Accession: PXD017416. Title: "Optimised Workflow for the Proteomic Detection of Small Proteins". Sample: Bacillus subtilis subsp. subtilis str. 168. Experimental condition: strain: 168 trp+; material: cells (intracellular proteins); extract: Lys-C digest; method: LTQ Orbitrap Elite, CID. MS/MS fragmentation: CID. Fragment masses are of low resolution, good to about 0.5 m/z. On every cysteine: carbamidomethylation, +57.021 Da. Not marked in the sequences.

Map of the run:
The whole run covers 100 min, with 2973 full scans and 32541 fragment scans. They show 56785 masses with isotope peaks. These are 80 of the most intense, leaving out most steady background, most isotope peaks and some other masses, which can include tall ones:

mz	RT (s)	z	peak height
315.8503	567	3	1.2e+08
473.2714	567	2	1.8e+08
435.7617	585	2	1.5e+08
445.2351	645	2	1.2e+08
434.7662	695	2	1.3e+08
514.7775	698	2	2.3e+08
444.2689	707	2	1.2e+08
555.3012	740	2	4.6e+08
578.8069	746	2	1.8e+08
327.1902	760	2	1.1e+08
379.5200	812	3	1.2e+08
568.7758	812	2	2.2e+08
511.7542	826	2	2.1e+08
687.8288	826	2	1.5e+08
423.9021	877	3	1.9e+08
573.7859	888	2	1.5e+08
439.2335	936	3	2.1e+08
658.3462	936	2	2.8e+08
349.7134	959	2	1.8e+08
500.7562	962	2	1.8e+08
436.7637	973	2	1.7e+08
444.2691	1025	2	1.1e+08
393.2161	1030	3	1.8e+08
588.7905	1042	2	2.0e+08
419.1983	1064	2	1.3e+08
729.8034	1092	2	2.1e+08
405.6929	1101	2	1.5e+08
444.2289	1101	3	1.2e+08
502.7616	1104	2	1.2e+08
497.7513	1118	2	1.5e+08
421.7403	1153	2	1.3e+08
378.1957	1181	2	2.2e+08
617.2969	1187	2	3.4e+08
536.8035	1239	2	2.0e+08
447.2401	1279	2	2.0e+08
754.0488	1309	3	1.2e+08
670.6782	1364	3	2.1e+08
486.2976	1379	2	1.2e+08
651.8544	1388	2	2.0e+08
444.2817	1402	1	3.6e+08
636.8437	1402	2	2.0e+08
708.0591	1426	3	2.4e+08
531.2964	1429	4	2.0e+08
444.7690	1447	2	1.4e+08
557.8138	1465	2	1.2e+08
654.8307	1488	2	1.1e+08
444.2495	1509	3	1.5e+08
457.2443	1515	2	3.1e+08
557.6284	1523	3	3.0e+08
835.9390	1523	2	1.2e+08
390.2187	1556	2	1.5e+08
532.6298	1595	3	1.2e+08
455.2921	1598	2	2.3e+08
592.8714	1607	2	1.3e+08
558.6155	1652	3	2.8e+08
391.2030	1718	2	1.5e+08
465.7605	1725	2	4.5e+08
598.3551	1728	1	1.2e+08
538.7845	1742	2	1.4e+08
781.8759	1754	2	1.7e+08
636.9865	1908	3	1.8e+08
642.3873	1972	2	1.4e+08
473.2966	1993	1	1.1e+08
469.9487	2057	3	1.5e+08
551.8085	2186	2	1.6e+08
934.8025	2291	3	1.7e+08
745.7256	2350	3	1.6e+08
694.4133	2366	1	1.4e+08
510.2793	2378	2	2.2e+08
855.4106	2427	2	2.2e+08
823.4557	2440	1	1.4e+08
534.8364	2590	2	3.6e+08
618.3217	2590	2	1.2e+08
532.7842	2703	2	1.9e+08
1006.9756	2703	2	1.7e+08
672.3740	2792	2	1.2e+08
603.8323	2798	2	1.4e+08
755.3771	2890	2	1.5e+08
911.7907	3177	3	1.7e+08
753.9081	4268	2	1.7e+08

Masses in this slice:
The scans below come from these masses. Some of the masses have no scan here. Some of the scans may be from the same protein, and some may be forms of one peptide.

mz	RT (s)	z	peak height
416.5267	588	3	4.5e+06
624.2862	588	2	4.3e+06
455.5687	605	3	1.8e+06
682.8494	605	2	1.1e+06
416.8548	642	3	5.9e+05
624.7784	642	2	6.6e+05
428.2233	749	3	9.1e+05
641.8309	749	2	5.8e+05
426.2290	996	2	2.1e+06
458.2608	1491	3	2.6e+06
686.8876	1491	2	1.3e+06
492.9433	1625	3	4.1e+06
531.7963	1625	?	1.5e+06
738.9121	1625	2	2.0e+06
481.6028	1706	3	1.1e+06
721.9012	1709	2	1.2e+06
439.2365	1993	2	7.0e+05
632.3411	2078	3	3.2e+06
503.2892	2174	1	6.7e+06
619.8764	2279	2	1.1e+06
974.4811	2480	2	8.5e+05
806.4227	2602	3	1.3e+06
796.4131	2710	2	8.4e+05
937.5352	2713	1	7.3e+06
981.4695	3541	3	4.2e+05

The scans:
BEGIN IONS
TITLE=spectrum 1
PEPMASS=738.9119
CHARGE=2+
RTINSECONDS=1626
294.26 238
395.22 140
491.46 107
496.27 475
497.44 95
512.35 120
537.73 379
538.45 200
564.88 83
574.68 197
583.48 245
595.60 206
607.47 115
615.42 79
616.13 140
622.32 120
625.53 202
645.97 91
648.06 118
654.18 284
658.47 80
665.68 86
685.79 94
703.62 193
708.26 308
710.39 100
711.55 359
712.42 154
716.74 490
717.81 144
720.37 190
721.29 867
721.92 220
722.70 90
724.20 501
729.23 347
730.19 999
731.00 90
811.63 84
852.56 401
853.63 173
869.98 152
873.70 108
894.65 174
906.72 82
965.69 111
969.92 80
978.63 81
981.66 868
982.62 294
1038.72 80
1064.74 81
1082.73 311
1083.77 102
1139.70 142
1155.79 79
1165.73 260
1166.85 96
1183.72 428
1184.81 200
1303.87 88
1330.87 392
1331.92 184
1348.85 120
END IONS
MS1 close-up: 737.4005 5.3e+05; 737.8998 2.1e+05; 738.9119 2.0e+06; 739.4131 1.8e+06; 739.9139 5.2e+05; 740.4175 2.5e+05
Top candidate: GIGGARAGVLETTFK - very strong, 99%
Source protein: Ketol-acid reductoisomerase (NADP(+)) (ilvC, P37253)
Peaks accounted for:
730.19: parent-H2O++
981.66: b11
496.27: y4
1183.72: b13
852.56: b10
1330.87: b14
1082.73: b12
982.62: b11 isotope
654.18: y13++
1165.73: b13-H2O
583.48: b7
294.26: y2
625.53: y5 or y12++
1184.81: b13 isotope
1331.92: b14 isotope
894.65: y8
853.63: b10 isotope
395.22: y3
512.35: b6
965.69: y9
1083.77: b12 isotope
1166.85: b13-H2O isotope
497.44: y4 isotope
1064.74: b12-H2O
1155.79: a13

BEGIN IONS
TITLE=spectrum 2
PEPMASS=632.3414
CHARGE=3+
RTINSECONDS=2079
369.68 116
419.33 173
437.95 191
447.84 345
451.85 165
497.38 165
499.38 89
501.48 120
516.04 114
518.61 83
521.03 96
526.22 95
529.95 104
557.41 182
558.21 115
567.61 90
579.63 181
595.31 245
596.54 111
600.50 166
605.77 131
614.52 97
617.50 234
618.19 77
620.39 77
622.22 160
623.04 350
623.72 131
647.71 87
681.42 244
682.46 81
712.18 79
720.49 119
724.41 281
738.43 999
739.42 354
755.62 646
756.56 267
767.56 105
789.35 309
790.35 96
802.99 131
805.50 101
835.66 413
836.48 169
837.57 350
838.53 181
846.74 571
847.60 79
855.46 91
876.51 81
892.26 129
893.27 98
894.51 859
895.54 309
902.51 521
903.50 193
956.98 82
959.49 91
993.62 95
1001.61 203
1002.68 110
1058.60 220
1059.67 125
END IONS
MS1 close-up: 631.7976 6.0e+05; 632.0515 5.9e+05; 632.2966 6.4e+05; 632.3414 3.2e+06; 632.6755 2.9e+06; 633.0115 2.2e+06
Top candidate: no reliable match

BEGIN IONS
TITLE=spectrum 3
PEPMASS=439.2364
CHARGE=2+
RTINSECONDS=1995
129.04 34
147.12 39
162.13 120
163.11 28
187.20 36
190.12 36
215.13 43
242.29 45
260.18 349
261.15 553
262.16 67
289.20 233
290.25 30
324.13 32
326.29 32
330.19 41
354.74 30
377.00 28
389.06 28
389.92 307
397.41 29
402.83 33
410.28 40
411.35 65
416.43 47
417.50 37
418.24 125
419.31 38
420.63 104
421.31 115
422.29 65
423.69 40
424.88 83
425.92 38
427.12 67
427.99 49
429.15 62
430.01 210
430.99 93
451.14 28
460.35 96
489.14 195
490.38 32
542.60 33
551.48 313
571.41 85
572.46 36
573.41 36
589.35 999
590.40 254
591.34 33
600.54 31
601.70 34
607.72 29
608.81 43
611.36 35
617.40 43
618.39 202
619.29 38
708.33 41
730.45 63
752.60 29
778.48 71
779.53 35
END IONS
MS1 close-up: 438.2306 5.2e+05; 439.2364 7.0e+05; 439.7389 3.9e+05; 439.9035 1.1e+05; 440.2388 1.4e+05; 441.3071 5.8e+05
Top candidate: [Delta:H(2)C(2)]-VYEAEIK - moderate, 80% or anything else - very weak, 20%
Source protein: Ketol-acid reductoisomerase (NADP(+)) (ilvC, P37253), if the peptide is right
Peaks accounted for:
589.35: y5
261.15: a2
260.18: y2
590.40: y5 isotope
289.20: b2
618.39: b5
489.14: b4
418.24: b3
460.35: y4
571.41: y5-H2O
147.12: y1
419.31: b3 isotope
619.29: b5 isotope
572.46: y5-H2O isotope

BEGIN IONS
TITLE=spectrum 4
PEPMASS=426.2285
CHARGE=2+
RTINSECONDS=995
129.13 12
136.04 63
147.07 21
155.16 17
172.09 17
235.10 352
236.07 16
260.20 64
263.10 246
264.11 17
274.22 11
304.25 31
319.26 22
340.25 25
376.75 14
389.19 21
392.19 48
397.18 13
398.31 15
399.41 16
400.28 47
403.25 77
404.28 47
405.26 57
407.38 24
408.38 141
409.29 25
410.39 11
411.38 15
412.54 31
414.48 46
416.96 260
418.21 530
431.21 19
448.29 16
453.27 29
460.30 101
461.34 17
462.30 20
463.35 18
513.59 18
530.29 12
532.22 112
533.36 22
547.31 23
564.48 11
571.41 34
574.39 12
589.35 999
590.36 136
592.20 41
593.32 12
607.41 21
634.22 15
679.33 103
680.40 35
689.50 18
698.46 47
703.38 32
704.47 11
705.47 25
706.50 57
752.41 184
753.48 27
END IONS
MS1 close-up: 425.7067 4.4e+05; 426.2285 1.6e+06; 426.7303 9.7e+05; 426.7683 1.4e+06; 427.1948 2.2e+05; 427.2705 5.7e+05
Top candidate: VYEAEIK - very strong, 99%
Source protein: Ketol-acid reductoisomerase (NADP(+)) (ilvC, P37253)
Peaks accounted for:
589.35: y5
418.21: parent-NH3++
235.10: a2
416.96: parent-H2O++
263.10: b2
752.41: y6
590.36: y5 isotope
460.30: y4
260.20: y2
136.04: Imm-Y
392.19: b3
592.20: b5
571.41: y5-H2O
753.48: y6 isotope
705.47: b6
389.19: y3
147.07: y1
461.34: y4 isotope
593.32: b5 isotope

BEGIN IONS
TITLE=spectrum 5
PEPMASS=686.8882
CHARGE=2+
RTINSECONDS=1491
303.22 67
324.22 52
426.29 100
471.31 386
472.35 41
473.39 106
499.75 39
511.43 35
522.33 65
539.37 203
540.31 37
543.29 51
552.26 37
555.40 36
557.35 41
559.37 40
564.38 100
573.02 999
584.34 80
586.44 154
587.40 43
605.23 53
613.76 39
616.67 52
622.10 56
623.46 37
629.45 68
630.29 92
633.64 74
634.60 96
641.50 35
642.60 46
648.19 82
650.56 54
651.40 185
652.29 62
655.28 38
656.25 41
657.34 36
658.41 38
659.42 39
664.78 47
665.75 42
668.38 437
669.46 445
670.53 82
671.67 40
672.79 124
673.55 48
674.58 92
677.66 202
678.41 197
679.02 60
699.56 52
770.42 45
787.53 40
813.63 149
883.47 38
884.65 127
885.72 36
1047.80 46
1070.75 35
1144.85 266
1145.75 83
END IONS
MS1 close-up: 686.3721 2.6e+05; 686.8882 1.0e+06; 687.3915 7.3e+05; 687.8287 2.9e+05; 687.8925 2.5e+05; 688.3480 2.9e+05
Top candidate: NNPYANIIAVRK - very strong, 99%
Source protein: Methionine-binding lipoprotein MetQ (metQ, O32167)
Peaks accounted for:
573.02: y10++
471.31: b4-H2O
1144.85: y10
586.44: y5
813.63: y7
884.65: y8
473.39: y4
1145.75: y10 isotope
303.22: y2
699.56: y6
543.29: b5-NH3
1047.80: y9
770.42: b7-NH3
587.40: y5 isotope
787.53: b7
883.47: b8-NH3
885.72: y8 isotope
1070.75: b10

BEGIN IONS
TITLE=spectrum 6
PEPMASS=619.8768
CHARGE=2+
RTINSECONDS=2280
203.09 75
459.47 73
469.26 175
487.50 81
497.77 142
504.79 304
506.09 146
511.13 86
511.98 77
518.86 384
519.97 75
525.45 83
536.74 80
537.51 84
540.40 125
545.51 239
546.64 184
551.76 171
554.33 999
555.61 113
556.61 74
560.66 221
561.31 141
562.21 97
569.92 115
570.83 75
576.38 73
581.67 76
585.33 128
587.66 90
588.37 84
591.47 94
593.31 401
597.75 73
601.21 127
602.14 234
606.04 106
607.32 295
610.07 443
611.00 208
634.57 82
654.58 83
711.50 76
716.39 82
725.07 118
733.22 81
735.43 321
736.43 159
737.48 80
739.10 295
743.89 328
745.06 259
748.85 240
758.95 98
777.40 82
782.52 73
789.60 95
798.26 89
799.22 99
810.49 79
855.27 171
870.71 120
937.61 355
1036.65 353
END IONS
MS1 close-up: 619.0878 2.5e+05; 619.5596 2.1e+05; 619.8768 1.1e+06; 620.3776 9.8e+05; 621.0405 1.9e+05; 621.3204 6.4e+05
Top candidate: GIVVREPSVVAL - very strong, 99%
Source protein: Cell shape-determining protein MreB (mreB, Q01465)
Peaks accounted for:
554.33: b11++
518.86: b10++
937.61: b9
1036.65: b10
585.33: y6
870.71: y8
591.47: y11++
654.58: b6
525.45: b5
810.49: a8
203.09: y2

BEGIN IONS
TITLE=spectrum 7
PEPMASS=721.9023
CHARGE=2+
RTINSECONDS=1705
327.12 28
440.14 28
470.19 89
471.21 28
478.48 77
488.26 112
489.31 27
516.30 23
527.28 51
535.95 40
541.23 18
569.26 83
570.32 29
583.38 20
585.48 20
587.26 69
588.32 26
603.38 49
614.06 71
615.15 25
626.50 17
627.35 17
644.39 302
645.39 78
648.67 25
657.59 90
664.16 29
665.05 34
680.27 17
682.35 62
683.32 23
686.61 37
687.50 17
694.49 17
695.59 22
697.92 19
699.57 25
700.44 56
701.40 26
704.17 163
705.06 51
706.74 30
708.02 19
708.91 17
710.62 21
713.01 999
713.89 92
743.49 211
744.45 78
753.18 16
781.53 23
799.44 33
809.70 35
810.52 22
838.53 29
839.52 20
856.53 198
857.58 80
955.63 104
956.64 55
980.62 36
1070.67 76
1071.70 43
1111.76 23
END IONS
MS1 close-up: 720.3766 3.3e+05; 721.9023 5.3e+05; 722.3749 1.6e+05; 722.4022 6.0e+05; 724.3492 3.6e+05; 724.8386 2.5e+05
Top candidate: ESGVDVIVGVRQGK - very strong, 99%
Source protein: Ketol-acid reductoisomerase (NADP(+)) (ilvC, P37253)
Peaks accounted for:
713.01: parent-H2O++
644.39: y6
743.49: y7
856.53: y8
488.26: b5 or y4
955.63: y9
657.59: y13++
470.19: b5-H2O
569.26: b6-H2O
857.58: y8 isotope
645.39: y6 isotope
744.45: y7 isotope
1070.67: y10
587.26: b6
682.35: b7-H2O
700.44: b7
956.64: y9 isotope
1071.70: y10 isotope
535.95: y10++
799.44: b8
471.21: b5-H2O isotope
588.32: b6 isotope
701.40: b7 isotope
1111.76: b11
683.32: b7-H2O isotope
781.53: b8-H2O

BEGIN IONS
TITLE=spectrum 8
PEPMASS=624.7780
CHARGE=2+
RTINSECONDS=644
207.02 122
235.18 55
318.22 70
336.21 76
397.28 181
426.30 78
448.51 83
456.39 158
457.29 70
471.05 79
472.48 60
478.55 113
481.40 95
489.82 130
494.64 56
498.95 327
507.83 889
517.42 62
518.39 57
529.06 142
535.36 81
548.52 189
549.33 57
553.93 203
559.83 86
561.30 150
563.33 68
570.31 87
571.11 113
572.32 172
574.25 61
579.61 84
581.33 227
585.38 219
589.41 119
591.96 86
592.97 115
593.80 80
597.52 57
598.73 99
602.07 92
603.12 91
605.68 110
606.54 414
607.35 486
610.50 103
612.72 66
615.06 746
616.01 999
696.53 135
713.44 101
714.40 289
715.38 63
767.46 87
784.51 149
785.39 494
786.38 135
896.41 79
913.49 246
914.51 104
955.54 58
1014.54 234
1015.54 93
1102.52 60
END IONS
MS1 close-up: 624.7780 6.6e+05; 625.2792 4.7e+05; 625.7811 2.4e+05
Top candidate: SFTQAQ[Deamidated]EDGHK - very strong, 98%
Source protein: Ketol-acid reductoisomerase (NADP(+)) (ilvC, P37253)
Peaks accounted for:
616.01: parent-H2O++
507.83: y9++
785.39: y7
498.95: y9-H2O++
714.40: y6
913.49: y8
1014.54: y9
581.33: y10++
585.38: y5
456.39: y4
786.38: y7 isotope
914.51: y8 isotope
1015.54: y9 isotope
535.36: b5
896.41: y8-NH3
336.21: b3
318.22: b3-H2O
715.38: y6 isotope
517.42: b5-H2O
1102.52: b10
235.18: b2

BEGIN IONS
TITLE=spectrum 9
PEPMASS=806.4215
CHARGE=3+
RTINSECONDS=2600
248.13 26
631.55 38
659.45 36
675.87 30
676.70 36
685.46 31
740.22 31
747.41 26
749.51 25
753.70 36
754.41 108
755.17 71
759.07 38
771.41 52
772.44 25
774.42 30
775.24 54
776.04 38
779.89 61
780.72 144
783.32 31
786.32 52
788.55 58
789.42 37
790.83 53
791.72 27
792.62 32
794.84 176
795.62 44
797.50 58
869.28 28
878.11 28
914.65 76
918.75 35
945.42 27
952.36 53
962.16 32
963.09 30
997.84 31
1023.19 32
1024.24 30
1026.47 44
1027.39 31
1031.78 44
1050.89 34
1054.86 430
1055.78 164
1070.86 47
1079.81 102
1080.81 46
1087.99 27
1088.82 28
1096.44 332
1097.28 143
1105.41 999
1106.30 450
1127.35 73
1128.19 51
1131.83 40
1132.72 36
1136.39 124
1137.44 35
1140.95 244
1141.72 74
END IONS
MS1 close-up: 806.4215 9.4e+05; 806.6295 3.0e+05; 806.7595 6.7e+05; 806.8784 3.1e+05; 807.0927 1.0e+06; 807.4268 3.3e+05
Top candidate: HATGGAQFVSAEETLNQFRLIK - very strong, 99%
Source protein: Putative dipeptidase YkvY (ykvY, O31689)
Peaks accounted for:
1105.41: y20++
1054.86: y19++
1096.44: y20-H2O++ or y20-NH3++
1140.95: y21++
1136.39: b21++
1079.81: b20++
1031.78: y8
1023.19: b19++
962.16: y16++
869.28: b9

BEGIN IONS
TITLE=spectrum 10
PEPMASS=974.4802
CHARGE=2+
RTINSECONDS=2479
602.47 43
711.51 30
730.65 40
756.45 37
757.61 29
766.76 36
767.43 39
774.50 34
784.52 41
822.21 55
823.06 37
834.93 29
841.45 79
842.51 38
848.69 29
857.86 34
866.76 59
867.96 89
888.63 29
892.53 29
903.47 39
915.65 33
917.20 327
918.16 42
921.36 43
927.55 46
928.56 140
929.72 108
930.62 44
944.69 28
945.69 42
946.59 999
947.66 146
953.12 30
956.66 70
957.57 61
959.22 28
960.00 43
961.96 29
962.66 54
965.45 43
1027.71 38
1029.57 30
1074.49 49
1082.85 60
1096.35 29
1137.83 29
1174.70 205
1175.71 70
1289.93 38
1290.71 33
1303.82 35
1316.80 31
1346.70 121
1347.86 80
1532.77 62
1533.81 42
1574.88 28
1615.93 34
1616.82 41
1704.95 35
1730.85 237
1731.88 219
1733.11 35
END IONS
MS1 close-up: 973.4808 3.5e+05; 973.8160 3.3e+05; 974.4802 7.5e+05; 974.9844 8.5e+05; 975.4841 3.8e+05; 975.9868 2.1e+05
Top candidate: DTAQWGDFVSGPRVVDAK - very strong, 99%
Source protein: Ketol-acid reductoisomerase (NADP(+)) (ilvC, P37253)
Peaks accounted for:
917.20: y17++
1730.85: b16
1731.88: y16
1174.70: y11
928.56: y9
1346.70: y13
1347.86: y13 isotope
841.45: y8
1175.71: y11 isotope
1532.77: y14
965.45: parent-H2O++
921.36: b8
1533.81: y14 isotope
784.52: y7
903.47: b8-H2O
1027.71: y10
842.51: y8 isotope

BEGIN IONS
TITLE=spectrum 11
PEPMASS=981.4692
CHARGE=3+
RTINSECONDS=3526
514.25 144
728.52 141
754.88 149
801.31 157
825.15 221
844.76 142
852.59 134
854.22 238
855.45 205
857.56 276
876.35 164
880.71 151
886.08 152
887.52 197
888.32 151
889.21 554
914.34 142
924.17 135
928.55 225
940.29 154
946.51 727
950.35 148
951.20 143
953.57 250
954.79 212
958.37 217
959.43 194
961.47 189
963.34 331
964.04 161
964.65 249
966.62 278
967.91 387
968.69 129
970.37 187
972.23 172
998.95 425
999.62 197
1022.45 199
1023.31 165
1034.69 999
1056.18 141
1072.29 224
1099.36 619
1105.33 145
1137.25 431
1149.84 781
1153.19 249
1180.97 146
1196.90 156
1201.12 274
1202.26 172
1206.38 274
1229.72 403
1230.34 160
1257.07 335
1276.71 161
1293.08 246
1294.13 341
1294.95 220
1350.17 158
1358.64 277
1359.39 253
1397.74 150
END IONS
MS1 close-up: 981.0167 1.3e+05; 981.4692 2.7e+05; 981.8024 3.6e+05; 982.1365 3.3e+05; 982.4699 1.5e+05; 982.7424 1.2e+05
Top candidate: [Delta:H(2)C(2)]-AGFETLTEAGYQPELAYFECLHELK - very weak, 30% or anything else - moderate, 70%
Source protein: Ketol-acid reductoisomerase (NADP(+)) (ilvC, P37253), if the peptide is right
Peaks accounted for:
1034.69: y17++
1149.84: y19++
946.51: b9
1099.36: y18++
889.21: y14++
998.95: y16++
1257.07: y21++
1206.38: y20++
928.55: y7
825.15: y13++
970.37: y15++
514.25: b5-H2O

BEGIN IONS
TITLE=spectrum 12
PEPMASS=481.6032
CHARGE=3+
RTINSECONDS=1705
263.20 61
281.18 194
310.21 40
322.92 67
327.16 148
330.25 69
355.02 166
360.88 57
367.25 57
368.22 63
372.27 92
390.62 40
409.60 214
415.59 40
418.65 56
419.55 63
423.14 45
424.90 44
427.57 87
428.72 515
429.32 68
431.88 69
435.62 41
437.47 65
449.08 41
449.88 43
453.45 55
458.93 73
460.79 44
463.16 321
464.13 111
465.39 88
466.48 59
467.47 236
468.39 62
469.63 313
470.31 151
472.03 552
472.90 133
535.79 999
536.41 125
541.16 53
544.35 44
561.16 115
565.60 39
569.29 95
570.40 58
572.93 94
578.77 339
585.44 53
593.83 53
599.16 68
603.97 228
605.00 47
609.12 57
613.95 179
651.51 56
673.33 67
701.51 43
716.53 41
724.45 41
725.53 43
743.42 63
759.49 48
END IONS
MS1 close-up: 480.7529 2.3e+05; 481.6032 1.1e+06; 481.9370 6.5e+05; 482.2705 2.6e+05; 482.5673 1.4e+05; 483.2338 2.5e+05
Top candidate: ESGVDVIVGVRQGK - strong, 90%
Source protein: Ketol-acid reductoisomerase (NADP(+)) (ilvC, P37253)
Peaks accounted for:
535.79: y10++
428.72: b9++ or y8++
409.60: y12+++
613.95: y12++
355.02: b4-H2O
470.31: y4-H2O or b5-H2O
569.29: b6-H2O or y5-H2O
372.27: y7++
743.42: y7

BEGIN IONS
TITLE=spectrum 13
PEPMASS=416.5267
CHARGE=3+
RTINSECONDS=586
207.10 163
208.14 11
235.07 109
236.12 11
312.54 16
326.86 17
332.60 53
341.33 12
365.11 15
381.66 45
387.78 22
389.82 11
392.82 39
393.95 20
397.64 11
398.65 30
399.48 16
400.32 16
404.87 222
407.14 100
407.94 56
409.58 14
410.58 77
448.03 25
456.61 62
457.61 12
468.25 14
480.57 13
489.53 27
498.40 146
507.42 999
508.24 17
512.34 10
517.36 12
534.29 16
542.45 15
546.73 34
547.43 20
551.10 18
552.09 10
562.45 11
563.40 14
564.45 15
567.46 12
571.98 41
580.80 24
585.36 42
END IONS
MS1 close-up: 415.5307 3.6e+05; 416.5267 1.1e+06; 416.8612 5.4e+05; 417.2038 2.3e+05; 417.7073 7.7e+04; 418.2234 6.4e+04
Against scan 8, this peptide measures about 0.98 Da lighter. Recurring here: that scan's b2, y5 and y9++.
Top candidate: SFTQAQEDGHK - very strong, 99%
Source protein: Ketol-acid reductoisomerase (NADP(+)) (ilvC, P37253)
Peaks accounted for:
507.42: y9++
207.10: a2
498.40: y9-H2O++
235.07: b2
585.36: y5
392.82: y7++
580.80: y10++

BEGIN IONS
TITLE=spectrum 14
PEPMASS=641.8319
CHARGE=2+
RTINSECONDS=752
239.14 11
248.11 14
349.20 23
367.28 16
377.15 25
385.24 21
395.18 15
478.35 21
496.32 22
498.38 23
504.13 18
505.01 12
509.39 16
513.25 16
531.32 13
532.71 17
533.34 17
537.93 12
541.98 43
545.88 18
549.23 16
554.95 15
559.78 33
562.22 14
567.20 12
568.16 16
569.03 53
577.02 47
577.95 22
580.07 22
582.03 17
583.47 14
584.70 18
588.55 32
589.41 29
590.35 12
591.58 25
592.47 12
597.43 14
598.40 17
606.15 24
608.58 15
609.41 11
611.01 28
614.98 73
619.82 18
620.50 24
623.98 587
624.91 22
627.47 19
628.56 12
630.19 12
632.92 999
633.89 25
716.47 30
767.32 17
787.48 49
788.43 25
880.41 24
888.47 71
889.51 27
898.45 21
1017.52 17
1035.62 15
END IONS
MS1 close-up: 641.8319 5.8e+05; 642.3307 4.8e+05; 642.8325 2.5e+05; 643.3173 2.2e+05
Top candidate: EAGHTAAFIHTK - very strong, 99%
Source protein: Putative dipeptidase YkvY (ykvY, O31689)
Peaks accounted for:
632.92: parent-H2O++
888.47: y8
787.48: y7
541.98: y10++
716.47: y6
889.51: y8 isotope
788.43: y7 isotope
377.15: b4-H2O
880.41: b9-H2O
498.38: y4
496.32: b5
478.35: b5-H2O
385.24: y3
898.45: b9

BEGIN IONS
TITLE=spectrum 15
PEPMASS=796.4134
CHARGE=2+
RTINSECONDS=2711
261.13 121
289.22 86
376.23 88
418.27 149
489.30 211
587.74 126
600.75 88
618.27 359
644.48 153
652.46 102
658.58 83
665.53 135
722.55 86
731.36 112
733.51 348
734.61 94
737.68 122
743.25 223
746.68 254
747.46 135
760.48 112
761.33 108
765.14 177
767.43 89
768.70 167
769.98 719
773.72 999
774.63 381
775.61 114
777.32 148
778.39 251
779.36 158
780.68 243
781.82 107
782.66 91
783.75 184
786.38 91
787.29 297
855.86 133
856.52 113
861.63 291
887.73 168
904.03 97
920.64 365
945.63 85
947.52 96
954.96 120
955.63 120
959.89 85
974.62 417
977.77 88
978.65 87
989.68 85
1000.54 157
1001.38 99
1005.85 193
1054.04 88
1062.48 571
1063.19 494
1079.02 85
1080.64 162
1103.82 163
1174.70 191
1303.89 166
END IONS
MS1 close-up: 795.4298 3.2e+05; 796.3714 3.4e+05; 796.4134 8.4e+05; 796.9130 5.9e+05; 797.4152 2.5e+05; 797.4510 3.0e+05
Top candidate: [Delta:H(2)C(2)]-VYEAEIKDELTAGK - weak, 50% or anything else - weak, 50%
Source protein: Ketol-acid reductoisomerase (NADP(+)) (ilvC, P37253), if the peptide is right
Peaks accounted for:
974.62: y9
618.27: b5 or y6
733.51: y7
861.63: y8
489.30: b4 or y5
1174.70: y11
1303.89: y12
1103.82: y10 or b9
418.27: b3
261.13: a2
731.36: b6
652.46: y12++
734.61: y7 isotope
376.23: y4
289.22: b2

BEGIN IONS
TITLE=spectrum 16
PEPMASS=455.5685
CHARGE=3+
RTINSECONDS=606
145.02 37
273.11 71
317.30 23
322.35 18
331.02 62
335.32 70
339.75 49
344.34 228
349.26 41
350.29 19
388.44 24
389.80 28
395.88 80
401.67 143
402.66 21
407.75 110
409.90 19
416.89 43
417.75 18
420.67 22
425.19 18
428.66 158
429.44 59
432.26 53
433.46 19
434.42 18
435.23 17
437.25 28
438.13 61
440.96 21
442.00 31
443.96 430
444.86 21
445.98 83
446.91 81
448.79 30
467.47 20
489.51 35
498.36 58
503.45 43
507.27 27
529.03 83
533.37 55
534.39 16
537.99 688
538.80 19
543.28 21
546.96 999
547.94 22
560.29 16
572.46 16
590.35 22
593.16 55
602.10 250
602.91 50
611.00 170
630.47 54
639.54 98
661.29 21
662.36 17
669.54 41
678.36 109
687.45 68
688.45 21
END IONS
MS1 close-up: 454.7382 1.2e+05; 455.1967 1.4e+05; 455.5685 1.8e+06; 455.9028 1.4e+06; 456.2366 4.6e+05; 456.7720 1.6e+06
Top candidate: SGQPHGNPGTATLK - very strong, 99%
Source protein: Putative dipeptidase YkvY (ykvY, O31689)
Peaks accounted for:
546.96: y11++
537.99: y11-H2O++
602.10: y12-H2O++
344.34: y7++ or y3-NH3
611.00: y12++
401.67: y8++ or y12-H2O+++
407.75: y12+++ or b9-H2O++
678.36: b7
639.54: y13++
273.11: b3
687.45: y7
498.36: y10++
533.37: y5
432.26: y4
145.02: b2
507.27: b5
590.35: y6
688.45: y7 isotope
534.39: y5 isotope

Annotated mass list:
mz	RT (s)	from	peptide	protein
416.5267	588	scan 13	SFTQAQEDGHK	ilvC
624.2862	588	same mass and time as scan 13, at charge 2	SFTQAQEDGHK	ilvC
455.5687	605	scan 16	SGQPHGNPGTATLK	ykvY
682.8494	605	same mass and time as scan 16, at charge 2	SGQPHGNPGTATLK	ykvY
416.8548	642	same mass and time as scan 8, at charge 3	SFTQAQ[Deamidated]EDGHK	ilvC
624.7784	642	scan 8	SFTQAQ[Deamidated]EDGHK	ilvC
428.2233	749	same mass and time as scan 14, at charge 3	EAGHTAAFIHTK	ykvY
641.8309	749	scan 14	EAGHTAAFIHTK	ykvY
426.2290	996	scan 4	VYEAEIK	ilvC
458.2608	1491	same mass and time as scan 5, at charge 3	NNPYANIIAVRK	metQ
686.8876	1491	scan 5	NNPYANIIAVRK	metQ
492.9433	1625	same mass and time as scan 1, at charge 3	GIGGARAGVLETTFK	ilvC
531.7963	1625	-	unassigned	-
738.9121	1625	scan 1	GIGGARAGVLETTFK	ilvC
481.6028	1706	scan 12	ESGVDVIVGVRQGK	ilvC
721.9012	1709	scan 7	ESGVDVIVGVRQGK	ilvC
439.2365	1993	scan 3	[Delta:H(2)C(2)]-VYEAEIK (uncertain)	ilvC, if the peptide is right
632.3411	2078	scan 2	unassigned	-
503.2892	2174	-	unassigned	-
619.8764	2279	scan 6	GIVVREPSVVAL	mreB
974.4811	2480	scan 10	DTAQWGDFVSGPRVVDAK	ilvC
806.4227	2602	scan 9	HATGGAQFVSAEETLNQFRLIK	ykvY
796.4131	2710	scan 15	[Delta:H(2)C(2)]-VYEAEIKDELTAGK (only a guess)	ilvC, if the peptide is right
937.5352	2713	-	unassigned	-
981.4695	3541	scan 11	[Delta:H(2)C(2)]-AGFETLTEAGYQPELAYFECLHELK (only a guess)	ilvC, if the peptide is right

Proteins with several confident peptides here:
- Scans 1, 4, 7, 8, 10, 12 and 13: 5 peptides of Ketol-acid reductoisomerase (NADP(+)) (ilvC, P37253). These scans cover residues 38-62, 88-94, 170-184 and 252-269 of its 342 residues. Scans 3, 11 and 15 may belong here too.
- Scans 9, 14 and 16: 3 peptides of Putative dipeptidase YkvY (ykvY, O31689). These scans cover residues 13-24, 117-138 and 201-214 of its 363 residues.